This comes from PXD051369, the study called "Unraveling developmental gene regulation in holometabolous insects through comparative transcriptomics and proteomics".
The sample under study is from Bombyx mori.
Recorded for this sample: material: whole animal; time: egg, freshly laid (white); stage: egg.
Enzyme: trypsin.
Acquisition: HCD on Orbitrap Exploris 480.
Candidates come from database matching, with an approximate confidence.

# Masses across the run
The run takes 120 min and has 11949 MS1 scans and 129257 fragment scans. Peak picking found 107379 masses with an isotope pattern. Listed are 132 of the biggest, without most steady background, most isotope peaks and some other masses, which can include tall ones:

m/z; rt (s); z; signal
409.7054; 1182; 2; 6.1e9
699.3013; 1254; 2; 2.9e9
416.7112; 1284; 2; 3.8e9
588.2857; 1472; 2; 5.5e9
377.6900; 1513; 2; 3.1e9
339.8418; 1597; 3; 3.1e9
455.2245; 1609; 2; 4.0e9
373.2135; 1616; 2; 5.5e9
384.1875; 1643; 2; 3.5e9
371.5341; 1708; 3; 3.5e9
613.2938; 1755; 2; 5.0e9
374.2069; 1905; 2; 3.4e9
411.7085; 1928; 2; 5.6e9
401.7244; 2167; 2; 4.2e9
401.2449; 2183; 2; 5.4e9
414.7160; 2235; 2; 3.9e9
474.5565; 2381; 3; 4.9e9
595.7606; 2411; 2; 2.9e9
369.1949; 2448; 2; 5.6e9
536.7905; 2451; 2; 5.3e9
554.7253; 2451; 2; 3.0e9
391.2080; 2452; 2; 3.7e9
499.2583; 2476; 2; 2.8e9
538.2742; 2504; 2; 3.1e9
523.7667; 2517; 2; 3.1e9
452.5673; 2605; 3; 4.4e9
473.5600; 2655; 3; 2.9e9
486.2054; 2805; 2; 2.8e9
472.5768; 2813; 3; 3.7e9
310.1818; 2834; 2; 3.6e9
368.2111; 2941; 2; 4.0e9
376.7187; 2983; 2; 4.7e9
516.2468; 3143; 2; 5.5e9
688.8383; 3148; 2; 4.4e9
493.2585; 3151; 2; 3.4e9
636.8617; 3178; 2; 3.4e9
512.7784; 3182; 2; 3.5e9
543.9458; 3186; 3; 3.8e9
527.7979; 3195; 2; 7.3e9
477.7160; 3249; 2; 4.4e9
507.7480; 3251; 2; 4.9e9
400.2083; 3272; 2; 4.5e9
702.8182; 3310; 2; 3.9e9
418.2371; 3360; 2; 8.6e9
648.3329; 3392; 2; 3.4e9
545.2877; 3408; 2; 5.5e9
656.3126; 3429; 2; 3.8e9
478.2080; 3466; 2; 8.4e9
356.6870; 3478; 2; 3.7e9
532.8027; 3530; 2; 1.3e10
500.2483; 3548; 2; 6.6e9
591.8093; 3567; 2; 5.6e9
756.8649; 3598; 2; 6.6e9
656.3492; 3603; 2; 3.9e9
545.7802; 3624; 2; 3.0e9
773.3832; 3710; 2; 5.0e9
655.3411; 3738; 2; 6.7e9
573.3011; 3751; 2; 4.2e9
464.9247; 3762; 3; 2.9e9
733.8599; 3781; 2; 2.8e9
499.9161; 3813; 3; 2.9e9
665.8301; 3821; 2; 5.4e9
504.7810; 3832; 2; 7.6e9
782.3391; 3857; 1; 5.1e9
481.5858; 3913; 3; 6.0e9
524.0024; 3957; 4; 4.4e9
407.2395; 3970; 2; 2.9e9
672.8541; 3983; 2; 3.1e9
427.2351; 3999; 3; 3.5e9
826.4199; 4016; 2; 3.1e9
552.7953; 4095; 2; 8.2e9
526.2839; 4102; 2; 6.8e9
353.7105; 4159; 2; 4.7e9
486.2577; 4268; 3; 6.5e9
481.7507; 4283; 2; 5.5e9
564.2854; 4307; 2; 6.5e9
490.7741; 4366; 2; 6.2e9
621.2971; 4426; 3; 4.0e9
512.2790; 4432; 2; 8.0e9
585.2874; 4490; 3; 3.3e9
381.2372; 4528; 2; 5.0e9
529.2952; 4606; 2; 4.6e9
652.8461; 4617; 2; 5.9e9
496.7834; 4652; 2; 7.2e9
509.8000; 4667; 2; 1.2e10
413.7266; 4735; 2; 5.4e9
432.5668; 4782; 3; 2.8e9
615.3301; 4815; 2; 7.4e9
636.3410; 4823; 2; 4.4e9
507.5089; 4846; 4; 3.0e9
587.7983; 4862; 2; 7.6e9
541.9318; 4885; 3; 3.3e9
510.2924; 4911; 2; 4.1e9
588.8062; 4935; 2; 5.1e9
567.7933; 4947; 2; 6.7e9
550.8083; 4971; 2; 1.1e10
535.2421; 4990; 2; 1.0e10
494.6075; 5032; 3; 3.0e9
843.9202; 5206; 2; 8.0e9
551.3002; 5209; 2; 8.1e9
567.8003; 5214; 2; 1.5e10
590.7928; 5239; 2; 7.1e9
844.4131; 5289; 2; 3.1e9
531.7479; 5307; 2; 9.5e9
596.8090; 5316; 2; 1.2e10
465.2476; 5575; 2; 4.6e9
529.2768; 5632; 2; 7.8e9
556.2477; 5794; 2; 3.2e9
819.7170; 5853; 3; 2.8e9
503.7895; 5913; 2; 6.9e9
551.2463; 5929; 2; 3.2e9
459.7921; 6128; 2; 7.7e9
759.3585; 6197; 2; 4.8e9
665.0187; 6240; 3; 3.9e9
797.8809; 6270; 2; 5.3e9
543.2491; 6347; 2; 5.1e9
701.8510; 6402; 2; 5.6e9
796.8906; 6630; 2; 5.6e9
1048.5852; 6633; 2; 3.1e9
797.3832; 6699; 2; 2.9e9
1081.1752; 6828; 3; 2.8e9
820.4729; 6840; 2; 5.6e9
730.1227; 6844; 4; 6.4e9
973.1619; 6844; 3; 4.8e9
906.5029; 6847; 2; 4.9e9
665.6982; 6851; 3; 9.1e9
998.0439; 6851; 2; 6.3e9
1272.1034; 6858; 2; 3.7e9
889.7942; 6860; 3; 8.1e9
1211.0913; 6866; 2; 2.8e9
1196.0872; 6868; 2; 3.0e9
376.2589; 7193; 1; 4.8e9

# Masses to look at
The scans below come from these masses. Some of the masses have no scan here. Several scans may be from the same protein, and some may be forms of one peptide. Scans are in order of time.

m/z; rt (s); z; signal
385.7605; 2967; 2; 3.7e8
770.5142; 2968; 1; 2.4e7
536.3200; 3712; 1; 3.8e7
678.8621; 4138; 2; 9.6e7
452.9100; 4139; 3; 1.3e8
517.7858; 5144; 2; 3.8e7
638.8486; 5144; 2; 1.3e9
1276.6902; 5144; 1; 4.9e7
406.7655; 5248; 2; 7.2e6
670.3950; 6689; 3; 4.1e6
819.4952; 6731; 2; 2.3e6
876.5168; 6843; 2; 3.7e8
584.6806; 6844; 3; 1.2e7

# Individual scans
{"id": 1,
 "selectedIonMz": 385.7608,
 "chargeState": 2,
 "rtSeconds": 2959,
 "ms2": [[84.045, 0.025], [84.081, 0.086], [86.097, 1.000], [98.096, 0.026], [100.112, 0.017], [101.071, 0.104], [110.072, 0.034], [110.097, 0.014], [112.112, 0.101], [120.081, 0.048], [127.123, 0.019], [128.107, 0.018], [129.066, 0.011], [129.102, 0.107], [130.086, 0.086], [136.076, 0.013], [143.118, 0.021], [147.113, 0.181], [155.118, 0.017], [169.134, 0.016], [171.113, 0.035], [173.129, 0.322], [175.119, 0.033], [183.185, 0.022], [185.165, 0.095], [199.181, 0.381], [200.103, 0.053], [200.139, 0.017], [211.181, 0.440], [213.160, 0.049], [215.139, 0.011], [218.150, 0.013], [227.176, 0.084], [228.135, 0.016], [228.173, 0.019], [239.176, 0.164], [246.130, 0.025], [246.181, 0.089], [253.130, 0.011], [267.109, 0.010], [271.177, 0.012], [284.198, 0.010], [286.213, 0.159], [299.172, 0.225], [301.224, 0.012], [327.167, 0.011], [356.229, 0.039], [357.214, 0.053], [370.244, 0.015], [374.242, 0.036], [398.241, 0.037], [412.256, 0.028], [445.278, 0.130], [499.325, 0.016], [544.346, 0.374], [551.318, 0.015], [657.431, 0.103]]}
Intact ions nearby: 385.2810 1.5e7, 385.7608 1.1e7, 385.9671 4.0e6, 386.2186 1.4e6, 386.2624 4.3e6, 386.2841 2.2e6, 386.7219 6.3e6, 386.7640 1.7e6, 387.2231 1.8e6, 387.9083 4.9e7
Candidate peptides:
#1 IIVAQVK | 0.95
From: Apolipophorin protein (I, G1UIS8)
Fragment assignments: 84.05 [Imm-Q-NH3] | 84.08 [Imm-K-NH3] | 86.10 [Imm-L/I] | 101.07 [Imm-Q] | 129.10 [y(1)-H2O] | 130.09 [y(1)-NH3] | 143.12 [internal VA-CO] | 147.11 [y(1)] | 171.11 [internal VA] | 185.17 [internal IV-CO] | 199.18 [a(2)] | 200.10 [internal AQ] | 200.14 [internal QV-CO] | 213.16 [internal IV] | 227.18 [b(2)] | 228.14 [internal QV] | 228.17 [y(2)-H2O] | 246.18 [y(2)] | 284.20 [internal IVA] | 299.17 [internal VAQ] | 356.23 [y(3)-H2O] | 357.21 [y(3)-NH3] | 374.24 [y(3)] | 398.24 [internal VAQV] | 412.26 [internal IVAQ] | 445.28 [y(4)] | 544.35 [y(5)] | 657.43 [y(6)]

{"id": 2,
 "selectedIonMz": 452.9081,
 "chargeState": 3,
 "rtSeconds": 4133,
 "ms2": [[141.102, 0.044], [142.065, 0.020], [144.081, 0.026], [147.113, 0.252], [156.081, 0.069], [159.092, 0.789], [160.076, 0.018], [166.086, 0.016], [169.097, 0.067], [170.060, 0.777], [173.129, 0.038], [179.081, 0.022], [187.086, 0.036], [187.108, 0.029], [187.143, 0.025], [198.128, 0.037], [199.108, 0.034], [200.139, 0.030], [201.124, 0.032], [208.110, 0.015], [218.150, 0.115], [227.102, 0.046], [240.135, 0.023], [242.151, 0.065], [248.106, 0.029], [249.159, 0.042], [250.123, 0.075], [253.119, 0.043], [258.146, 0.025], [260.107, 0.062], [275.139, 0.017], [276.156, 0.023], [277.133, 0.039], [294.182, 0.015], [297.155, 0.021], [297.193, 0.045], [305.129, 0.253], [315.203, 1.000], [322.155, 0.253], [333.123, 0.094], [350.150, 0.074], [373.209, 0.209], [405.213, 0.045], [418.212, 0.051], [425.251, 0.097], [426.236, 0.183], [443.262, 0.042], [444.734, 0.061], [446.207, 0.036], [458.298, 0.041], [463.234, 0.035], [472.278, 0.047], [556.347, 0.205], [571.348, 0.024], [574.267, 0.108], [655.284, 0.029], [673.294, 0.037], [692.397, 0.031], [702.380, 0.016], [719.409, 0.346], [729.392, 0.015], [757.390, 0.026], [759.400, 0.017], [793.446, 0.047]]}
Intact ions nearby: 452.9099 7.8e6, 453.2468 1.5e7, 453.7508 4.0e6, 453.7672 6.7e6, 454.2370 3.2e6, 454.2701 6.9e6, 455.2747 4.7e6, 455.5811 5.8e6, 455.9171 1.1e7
Candidate peptides:
#1 EKWNDLVVPEK | 0.90
From: Apolipophorin protein (I, G1UIS8)
Fragment assignments: 147.11 [y(1)] | 159.09 [Imm-W] | 187.11 [y(3) 2+] | 240.14 [b(2)-H2O] | 258.15 [b(2)] | 276.16 [y(2)] | 373.21 [y(3)] | 472.28 [y(4)] | 571.35 [y(5)] | 655.28 [b(5)-H2O] | 673.29 [b(5)]

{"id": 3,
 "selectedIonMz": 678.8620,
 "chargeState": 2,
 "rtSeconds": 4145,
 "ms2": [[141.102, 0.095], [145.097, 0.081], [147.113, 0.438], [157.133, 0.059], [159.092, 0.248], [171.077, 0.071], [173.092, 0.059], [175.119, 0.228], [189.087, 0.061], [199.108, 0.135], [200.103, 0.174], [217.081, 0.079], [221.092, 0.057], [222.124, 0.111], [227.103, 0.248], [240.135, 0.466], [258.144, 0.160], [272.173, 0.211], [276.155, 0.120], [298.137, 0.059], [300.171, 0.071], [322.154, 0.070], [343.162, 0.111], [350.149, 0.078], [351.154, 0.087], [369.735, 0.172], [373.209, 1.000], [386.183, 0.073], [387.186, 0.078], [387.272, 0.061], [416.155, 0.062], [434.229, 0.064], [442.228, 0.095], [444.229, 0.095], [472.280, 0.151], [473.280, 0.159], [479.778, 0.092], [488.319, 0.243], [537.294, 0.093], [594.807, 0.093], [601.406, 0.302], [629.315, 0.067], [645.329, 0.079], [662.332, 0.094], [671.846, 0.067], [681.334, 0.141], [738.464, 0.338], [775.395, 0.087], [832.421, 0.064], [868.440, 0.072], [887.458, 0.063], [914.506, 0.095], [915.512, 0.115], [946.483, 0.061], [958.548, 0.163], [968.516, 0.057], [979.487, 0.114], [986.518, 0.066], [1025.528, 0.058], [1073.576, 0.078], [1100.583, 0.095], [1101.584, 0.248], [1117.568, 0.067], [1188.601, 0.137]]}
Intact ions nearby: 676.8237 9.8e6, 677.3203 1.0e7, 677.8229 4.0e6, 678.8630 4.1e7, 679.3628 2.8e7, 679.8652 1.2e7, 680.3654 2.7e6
Same neutral mass as scan 2, at another charge and at about the same time. Recurring here: that scan's b(2), y(1), y(2), y(3) and y(4).
Candidate peptides:
#1 EKWNDLVVPEK | 0.99
From: Apolipophorin protein (I, G1UIS8)
Fragment assignments: 147.11 [y(1)] | 159.09 [Imm-W] | 240.14 [b(2)-H2O] | 258.14 [b(2)] | 276.16 [y(2)] | 343.16 [internal NDL] | 373.21 [y(3)] | 416.16 [internal WND] | 434.23 [b(7)-H2O 2+] | 442.23 [internal NDLV] | 444.23 [b(3)] | 472.28 [y(4)]

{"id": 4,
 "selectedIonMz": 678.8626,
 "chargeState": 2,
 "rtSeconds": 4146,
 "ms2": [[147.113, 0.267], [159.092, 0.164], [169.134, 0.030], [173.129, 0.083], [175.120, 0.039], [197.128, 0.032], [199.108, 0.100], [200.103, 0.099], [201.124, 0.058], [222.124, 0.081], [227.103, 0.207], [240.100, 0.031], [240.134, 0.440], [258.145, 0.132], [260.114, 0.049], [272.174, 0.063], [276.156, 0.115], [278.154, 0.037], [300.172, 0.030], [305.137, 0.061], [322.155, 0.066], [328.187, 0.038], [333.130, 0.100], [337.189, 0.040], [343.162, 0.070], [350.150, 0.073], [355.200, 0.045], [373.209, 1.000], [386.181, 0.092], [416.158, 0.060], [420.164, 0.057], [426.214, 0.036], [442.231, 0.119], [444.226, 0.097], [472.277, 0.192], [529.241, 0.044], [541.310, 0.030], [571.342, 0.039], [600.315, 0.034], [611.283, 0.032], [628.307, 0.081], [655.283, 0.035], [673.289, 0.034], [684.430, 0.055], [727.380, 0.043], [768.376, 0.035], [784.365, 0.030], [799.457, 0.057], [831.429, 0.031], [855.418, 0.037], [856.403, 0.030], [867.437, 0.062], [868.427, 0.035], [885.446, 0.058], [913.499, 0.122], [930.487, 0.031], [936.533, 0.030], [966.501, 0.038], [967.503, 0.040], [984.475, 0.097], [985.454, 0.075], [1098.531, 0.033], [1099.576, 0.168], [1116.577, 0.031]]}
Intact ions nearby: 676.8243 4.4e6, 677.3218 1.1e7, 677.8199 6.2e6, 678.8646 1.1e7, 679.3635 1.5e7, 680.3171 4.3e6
Same precursor as scan 3 and at about the same time. The peaks in common include scan 3's b(2), b(3), y(1), y(2), y(3) and y(4).
Candidate peptides:
#1 EKWNDLVVPEK | 0.99
From: Apolipophorin protein (I, G1UIS8)
Fragment assignments: 147.11 [y(1)] | 159.09 [Imm-W] | 169.13 [internal VP-CO] | 197.13 [internal VP] | 199.11 [internal PE-CO] | 227.10 [internal PE] | 240.13 [b(2)-H2O] | 258.15 [b(2)] | 276.16 [y(2)] | 328.19 [internal DLV] | 343.16 [internal NDL] | 355.20 [y(3)-H2O] | 373.21 [y(3)] | 416.16 [internal WND] | 426.21 [b(3)-H2O] | 442.23 [internal NDLV] | 444.23 [b(3)] | 472.28 [y(4)] | 529.24 [internal WNDL] | 571.34 [y(5)] | 655.28 [b(5)-H2O] | 673.29 [b(5)] | 684.43 [y(6)] | 799.46 [y(7)] | 867.44 [b(7)-H2O] | 868.43 [b(7)-NH3] | 885.45 [b(7)] | 913.50 [y(8)] | 966.50 [b(8)-H2O] | 967.50 [b(8)-H2O 13C] | 1099.58 [y(9)]

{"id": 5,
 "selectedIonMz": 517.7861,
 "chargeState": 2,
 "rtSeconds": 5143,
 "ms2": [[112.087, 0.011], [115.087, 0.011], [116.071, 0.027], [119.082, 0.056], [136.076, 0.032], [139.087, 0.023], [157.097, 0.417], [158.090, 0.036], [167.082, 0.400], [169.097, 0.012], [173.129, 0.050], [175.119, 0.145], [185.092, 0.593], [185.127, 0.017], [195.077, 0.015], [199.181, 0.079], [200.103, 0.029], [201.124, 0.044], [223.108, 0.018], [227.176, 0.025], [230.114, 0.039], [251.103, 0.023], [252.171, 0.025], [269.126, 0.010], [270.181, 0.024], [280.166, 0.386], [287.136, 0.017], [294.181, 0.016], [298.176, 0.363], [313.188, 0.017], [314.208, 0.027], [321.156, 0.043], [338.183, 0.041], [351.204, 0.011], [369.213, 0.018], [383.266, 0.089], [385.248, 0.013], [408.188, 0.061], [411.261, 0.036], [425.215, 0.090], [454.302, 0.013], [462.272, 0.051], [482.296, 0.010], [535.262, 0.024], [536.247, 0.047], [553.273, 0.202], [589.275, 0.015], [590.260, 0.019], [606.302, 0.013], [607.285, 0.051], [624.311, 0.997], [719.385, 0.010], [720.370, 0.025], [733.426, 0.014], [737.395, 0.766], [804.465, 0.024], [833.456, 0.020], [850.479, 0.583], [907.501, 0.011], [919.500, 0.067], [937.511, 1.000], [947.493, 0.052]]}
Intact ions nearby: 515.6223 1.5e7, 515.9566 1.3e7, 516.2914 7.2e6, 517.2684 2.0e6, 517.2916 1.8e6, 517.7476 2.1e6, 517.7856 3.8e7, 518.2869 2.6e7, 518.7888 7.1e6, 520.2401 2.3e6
Candidate peptides:
#1 PSLIAQSYR | 0.99
From: Apolipophorin protein (I, G1UIS8)
Fragment assignments: 112.09 [Imm-R-NH3] | 136.08 [Imm-Y] | 157.10 [a(2)] | 158.09 [y(1)-NH3] | 167.08 [b(2)-H2O] | 173.13 [internal SL-CO] | 175.12 [y(1)] | 185.09 [b(2)] | 185.13 [internal IA] | 199.18 [internal LI-CO] | 200.10 [internal AQ] | 201.12 [internal SL] | 223.11 [internal SY-CO] | 227.18 [internal LI] | 251.10 [internal SY] | 269.13 [internal AQS-H2O] | 270.18 [a(3)] | 280.17 [b(3)-H2O] | 287.14 [internal AQS] | 298.18 [b(3)] | 313.19 [internal IAQ] | 314.21 [internal SLI] | 321.16 [y(2)-NH3] | 338.18 [y(2)] | 383.27 [a(4)] | 385.25 [internal SLIA] | 408.19 [y(3)-NH3] | 411.26 [b(4)] | 425.22 [y(3)] | 454.30 [a(5)] | 482.30 [b(5)] | 535.26 [y(4)-H2O] | 536.25 [y(4)-NH3] | 553.27 [y(4)] | 606.30 [y(5)-H2O] | 607.29 [y(5)-NH3] | 624.31 [y(5)] | 719.39 [y(6)-H2O] | 720.37 [y(6)-NH3] | 737.40 [y(6)] | 833.46 [y(7)-NH3] | 850.48 [y(7)] | 919.50 [y(8)-H2O] | 937.51 [y(8)]

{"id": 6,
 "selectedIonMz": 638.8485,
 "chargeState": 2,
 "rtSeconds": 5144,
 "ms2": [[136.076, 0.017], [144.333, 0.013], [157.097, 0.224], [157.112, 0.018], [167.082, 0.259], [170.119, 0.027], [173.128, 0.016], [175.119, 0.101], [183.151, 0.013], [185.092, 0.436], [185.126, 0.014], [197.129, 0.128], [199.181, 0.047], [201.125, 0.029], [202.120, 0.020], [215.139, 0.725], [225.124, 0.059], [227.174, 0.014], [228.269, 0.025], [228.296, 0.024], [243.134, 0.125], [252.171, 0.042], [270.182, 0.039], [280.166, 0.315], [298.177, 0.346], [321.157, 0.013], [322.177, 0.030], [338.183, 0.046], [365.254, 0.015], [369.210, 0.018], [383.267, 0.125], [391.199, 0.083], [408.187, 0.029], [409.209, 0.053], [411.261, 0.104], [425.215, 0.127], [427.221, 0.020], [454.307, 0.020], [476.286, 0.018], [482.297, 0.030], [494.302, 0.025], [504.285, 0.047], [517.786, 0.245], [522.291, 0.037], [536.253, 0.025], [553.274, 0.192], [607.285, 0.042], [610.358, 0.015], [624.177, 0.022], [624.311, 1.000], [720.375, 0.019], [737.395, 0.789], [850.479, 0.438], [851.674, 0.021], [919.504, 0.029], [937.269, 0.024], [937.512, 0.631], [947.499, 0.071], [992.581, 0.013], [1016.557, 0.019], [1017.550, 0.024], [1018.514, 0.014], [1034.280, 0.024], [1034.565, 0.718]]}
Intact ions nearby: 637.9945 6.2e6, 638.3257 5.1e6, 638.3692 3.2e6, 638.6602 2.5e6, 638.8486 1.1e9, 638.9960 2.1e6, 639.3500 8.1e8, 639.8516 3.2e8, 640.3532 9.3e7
Compared with scan 5, this peptide measures about 242.12 Da heavier. The two peak together, so the shorter may have broken off the longer in the ion source. Recurring here: that scan's y(1), y(2), y(3), y(4), y(5), y(6), y(7) and y(8). Shifted by that mass: that scan's b(2) to 427.22 (b(4) here).
Candidate peptides:
#1 ELPSLIAQSYR | 0.99
From: Apolipophorin protein (I, G1UIS8)
Fragment assignments: 136.08 [Imm-Y] | 157.10 [internal PS-CO] | 167.08 [internal PS-H2O] | 173.13 [internal SL-CO] | 175.12 [y(1)] | 185.09 [internal PS] | 199.18 [internal LI-CO] | 201.13 [internal SL] | 215.14 [a(2)] | 225.12 [b(2)-H2O] | 227.17 [internal LI] | 243.13 [b(2)] | 280.17 [internal LPS-H2O] | 298.18 [internal LPS] | 321.16 [y(2)-NH3] | 322.18 [b(3)-H2O] | 338.18 [y(2)] | 408.19 [y(3)-NH3] | 409.21 [b(4)-H2O] | 411.26 [internal LPSL] | 425.22 [y(3)] | 427.22 [b(4)] | 482.30 [internal PSLIA] | 517.79 [y(9) 2+] | 522.29 [b(5)-H2O] | 536.25 [y(4)-NH3] | 553.27 [y(4)] | 607.29 [y(5)-NH3] | 610.36 [internal PSLIAQ] | 624.31 [y(5)] | 720.38 [y(6)-NH3] | 737.40 [y(6)] | 850.48 [y(7)] | 919.50 [y(8)-H2O] | 937.51 [y(8)] | 1016.56 [y(9)-H2O] | 1034.57 [y(9)]

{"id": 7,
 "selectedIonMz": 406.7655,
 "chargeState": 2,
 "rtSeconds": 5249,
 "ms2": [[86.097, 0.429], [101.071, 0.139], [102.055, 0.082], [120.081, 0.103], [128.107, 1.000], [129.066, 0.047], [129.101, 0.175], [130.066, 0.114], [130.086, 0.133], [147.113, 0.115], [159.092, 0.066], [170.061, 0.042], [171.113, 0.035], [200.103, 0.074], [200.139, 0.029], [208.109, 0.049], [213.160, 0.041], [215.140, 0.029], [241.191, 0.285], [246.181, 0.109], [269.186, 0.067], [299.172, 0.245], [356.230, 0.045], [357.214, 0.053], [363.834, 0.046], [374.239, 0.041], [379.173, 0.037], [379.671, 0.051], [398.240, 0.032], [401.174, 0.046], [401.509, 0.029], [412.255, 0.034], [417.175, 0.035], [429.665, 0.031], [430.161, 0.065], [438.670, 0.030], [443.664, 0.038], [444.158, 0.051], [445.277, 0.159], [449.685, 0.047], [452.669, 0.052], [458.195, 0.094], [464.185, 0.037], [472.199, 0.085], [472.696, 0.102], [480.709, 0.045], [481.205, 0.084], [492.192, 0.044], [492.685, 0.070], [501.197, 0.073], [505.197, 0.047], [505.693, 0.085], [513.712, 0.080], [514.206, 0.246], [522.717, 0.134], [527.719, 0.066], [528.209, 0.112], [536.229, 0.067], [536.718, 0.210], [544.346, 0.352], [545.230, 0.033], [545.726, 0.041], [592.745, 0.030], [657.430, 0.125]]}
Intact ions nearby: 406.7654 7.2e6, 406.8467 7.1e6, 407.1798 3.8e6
Relative to scan 1, the neutral mass is about 42.01 Da heavier. Recurring here: that scan's y(1), y(2), y(3), y(4), y(5) and y(6). Moved by the same mass: scan 1's b(2) to 269.19.
Candidate peptides:
#1 (+42.01)-IIVAQVK | 0.85
#2 none of these | 0.15
From: Apolipophorin protein (I, G1UIS8)
Fragment assignments: 86.10 [Imm-L/I] | 101.07 [Imm-Q] | 128.11 [a(1)] | 129.10 [y(1)-H2O] | 130.09 [y(1)-NH3] | 147.11 [y(1)] | 171.11 [internal VA] | 200.10 [internal AQ] | 213.16 [internal IV] | 241.19 [a(2)] | 246.18 [y(2)] | 269.19 [b(2)] | 299.17 [internal VAQ] | 356.23 [y(3)-H2O] | 357.21 [y(3)-NH3] | 374.24 [y(3)] | 398.24 [internal VAQV] | 412.26 [internal IVAQ] | 445.28 [y(4)] | 544.35 [y(5)] | 657.43 [y(6)]

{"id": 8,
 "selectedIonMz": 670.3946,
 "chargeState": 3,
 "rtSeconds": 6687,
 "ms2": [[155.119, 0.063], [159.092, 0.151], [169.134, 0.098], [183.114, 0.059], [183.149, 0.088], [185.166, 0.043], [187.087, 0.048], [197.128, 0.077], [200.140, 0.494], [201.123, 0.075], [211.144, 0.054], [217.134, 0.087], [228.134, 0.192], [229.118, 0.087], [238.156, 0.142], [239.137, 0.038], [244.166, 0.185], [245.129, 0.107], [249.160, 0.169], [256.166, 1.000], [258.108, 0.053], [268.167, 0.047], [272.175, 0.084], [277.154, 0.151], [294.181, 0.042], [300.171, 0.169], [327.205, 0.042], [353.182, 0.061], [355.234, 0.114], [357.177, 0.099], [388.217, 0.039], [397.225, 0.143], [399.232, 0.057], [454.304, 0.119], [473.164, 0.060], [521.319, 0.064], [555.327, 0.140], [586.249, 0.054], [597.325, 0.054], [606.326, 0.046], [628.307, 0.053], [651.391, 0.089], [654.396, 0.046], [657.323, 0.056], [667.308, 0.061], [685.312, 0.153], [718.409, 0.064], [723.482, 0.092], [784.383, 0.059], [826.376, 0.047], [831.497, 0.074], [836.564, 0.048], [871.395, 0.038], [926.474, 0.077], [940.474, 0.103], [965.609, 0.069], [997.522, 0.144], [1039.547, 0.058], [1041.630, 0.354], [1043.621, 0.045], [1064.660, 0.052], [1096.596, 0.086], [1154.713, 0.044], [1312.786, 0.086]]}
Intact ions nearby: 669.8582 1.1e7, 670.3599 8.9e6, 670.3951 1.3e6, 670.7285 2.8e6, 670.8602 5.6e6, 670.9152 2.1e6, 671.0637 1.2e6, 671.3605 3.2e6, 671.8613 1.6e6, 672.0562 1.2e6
Candidate peptides:
#1 NIVEQISALPILSNLKEK | 0.90
From: Apolipophorin protein (I, G1UIS8)
Fragment assignments: 200.14 [a(2)] | 228.13 [b(2)] | 327.21 [b(3)] | 357.18 [internal VEQ] | 521.32 [y(9) 2+] | 718.41 [y(6)] | 831.50 [y(7)] | 1041.63 [y(9)] | 1154.71 [y(10)] | 1312.79 [y(12)]

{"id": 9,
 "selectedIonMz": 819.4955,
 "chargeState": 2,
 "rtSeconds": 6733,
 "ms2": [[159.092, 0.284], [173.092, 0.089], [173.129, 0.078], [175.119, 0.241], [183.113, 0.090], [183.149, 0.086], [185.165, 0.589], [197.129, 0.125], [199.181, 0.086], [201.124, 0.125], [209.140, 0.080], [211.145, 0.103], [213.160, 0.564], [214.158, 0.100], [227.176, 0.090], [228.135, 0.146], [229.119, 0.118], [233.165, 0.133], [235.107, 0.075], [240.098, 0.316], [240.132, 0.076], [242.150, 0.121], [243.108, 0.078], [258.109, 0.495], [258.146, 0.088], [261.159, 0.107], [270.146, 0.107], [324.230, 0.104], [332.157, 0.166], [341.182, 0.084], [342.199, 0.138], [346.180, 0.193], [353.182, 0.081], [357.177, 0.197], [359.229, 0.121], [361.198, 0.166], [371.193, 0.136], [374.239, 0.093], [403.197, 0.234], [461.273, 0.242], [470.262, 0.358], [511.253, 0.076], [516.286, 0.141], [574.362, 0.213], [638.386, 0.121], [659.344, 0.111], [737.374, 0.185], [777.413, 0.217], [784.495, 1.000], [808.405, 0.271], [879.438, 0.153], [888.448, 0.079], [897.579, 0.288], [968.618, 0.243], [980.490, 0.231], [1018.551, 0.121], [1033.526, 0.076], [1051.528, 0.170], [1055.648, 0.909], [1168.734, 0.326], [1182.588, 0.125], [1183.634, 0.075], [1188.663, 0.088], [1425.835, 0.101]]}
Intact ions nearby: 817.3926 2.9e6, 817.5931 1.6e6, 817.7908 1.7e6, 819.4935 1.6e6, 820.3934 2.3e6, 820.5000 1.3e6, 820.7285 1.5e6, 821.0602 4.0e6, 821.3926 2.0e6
Candidate peptides:
#1 IVEQISALPILSNLK | 0.99
From: Apolipophorin protein (I, G1UIS8)
Fragment assignments: 173.13 [internal IS-CO] | 183.11 [internal IS-H2O] | 183.15 [internal LP-CO] | 185.17 [a(2)] | 199.18 [internal IL-CO] | 201.12 [internal IS] | 211.15 [internal LP] | 213.16 [b(2)] | 227.18 [internal IL] | 228.14 [internal NL] | 229.12 [internal VE] | 240.10 [internal EQ-H2O] | 242.15 [internal QI] | 258.11 [internal EQ] | 324.23 [internal LPI] | 353.18 [internal EQI-H2O] | 357.18 [internal VEQ] | 371.19 [internal EQI] | 374.24 [y(3)] | 461.27 [y(4)] | 470.26 [b(4)] | 574.36 [y(5)] | 638.39 [internal PILSNL] | 784.50 [y(7)] | 897.58 [y(8)] | 968.62 [y(9)] | 1055.65 [y(10)] | 1168.73 [y(11)] | 1425.84 [y(13)]

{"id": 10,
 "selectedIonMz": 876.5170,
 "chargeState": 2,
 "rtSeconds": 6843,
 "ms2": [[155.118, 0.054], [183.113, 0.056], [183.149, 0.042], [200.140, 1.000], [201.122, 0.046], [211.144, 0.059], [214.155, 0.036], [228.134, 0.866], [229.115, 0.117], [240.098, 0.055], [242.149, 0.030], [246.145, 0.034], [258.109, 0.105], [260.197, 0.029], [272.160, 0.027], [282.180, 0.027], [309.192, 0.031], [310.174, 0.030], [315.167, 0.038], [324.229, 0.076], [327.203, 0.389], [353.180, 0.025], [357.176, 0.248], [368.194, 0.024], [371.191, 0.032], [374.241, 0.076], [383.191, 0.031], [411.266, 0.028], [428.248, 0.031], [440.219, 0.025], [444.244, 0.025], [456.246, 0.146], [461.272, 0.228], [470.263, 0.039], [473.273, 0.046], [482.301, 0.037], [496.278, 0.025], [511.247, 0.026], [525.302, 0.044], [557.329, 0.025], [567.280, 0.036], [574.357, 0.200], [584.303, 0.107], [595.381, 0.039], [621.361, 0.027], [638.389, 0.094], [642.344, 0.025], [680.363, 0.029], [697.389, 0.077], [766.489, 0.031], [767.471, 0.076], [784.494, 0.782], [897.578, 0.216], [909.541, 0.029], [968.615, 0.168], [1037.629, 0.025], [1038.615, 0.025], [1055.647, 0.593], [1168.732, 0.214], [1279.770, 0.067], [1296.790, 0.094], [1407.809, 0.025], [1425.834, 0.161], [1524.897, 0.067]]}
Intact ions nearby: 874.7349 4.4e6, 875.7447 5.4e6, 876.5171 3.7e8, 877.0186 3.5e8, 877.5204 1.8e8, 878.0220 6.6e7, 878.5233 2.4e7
Against scan 9, this peptide measures about 114.04 Da heavier. The peaks in common include that scan's y(4), y(5), y(7), y(8), y(9), y(10), y(11) and y(13). Moved by the same mass: scan 9's b(2) to 327.20 (b(3) here), b(4) to 584.30 (b(5) here).
Candidate peptides:
#1 NIVEQISALPILSNLK | 0.99
From: Apolipophorin protein (I, G1UIS8)
Fragment assignments: 183.11 [internal IS-H2O] | 183.15 [internal LP-CO] | 200.14 [a(2)] | 201.12 [internal IS] | 211.14 [internal LP] | 214.16 [internal QI-CO] | 228.13 [b(2)] | 240.10 [internal EQ-H2O] | 242.15 [internal QI] | 258.11 [internal EQ] | 260.20 [y(2)] | 272.16 [internal ISA] | 282.18 [internal ALP] | 309.19 [b(3)-H2O] | 310.17 [b(3)-NH3] | 315.17 [internal LSN] | 324.23 [internal LPI] | 327.20 [b(3)] | 353.18 [internal EQI-H2O] | 357.18 [internal VEQ] | 371.19 [internal EQI] | 374.24 [y(3)] | 428.25 [a(4)] | 444.24 [y(4)-NH3] | 456.25 [b(4)] | 461.27 [y(4)] | 470.26 [internal IVEQ] | 525.30 [internal PILSN] | 557.33 [y(5)-NH3] | 567.28 [b(5)-NH3] | 574.36 [y(5)] | 584.30 [b(5)] | 638.39 [internal PILSNL] | 680.36 [b(6)-NH3] | 697.39 [b(6)] | 766.49 [y(7)-H2O] | 767.47 [y(7)-NH3] | 784.49 [y(7)] | 897.58 [y(8)] | 968.62 [y(9)] | 1037.63 [y(10)-H2O] | 1038.62 [y(10)-NH3] | 1055.65 [y(10)] | 1168.73 [y(11)] | 1279.77 [y(12)-NH3] | 1296.79 [y(12)] | 1425.83 [y(13)] | 1524.90 [y(14)]

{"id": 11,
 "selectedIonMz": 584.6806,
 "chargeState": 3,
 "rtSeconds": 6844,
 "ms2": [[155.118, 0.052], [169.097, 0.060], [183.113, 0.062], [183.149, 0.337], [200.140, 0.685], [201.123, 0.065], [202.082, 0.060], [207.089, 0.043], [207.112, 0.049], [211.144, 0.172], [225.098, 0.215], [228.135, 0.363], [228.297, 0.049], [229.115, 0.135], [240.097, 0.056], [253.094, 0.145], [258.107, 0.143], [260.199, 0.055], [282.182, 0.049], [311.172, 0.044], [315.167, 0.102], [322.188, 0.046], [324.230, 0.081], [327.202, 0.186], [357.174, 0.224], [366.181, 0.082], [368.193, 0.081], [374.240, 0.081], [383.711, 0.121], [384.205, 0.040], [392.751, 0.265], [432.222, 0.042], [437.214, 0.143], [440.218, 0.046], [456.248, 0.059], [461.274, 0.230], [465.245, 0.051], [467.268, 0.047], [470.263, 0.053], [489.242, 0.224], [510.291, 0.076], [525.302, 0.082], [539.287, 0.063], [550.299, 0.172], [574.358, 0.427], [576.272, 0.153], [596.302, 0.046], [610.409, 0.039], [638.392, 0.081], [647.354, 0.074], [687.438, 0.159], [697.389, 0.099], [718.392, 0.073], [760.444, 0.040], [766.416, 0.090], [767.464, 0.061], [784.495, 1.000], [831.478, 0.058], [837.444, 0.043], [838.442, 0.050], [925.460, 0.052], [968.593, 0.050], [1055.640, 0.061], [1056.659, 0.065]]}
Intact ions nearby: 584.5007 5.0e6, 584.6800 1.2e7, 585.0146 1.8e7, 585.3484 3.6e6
Same neutral mass as scan 10, at another charge and at about the same time. The peaks in common include that scan's b(4), b(6), y(2), y(3), y(4), y(5), y(7) and y(10).
Candidate peptides:
#1 NIVEQISALPILSNLK | 0.99
From: Apolipophorin protein (I, G1UIS8)
Fragment assignments: 183.11 [internal IS-H2O] | 183.15 [internal LP-CO] | 200.14 [a(2)] | 201.12 [internal IS] | 202.08 [internal SN] | 211.14 [internal LP] | 228.14 [b(2)] | 240.10 [internal EQ-H2O] | 258.11 [internal EQ] | 260.20 [y(2)] | 282.18 [internal ALP] | 315.17 [internal LSN] | 324.23 [internal LPI] | 327.20 [b(3)] | 374.24 [y(3)] | 392.75 [y(7) 2+] | 456.25 [b(4)] | 461.27 [y(4)] | 470.26 [internal IVEQ] | 525.30 [internal PILSN] | 574.36 [y(5)] | 638.39 [internal PILSNL] | 687.44 [y(6)] | 697.39 [b(6)] | 766.42 [b(7)-H2O] | 767.46 [y(7)-NH3] | 784.50 [y(7)] | 837.44 [b(8)-H2O] | 838.44 [b(8)-NH3] | 1055.64 [y(10)]

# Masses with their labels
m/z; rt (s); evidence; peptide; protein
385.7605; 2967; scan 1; IIVAQVK; I
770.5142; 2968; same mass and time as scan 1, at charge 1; IIVAQVK; I
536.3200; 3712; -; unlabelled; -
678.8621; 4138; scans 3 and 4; EKWNDLVVPEK; I
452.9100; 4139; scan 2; EKWNDLVVPEK; I
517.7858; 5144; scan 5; PSLIAQSYR; I
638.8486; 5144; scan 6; ELPSLIAQSYR; I
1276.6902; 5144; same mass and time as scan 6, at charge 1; ELPSLIAQSYR; I
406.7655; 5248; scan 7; (+42.01)-IIVAQVK; I
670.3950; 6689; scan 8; NIVEQISALPILSNLKEK; I
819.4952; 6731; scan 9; IVEQISALPILSNLK; I
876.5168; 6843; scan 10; NIVEQISALPILSNLK; I
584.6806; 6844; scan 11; NIVEQISALPILSNLK; I

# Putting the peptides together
- Scans 1, 2, 3, 4, 5, 6, 7, 8, 9, 10 and 11: 7 peptides of Apolipophorin protein (I, G1UIS8). These scans cover residues 2561-2605 of its 3317 residues.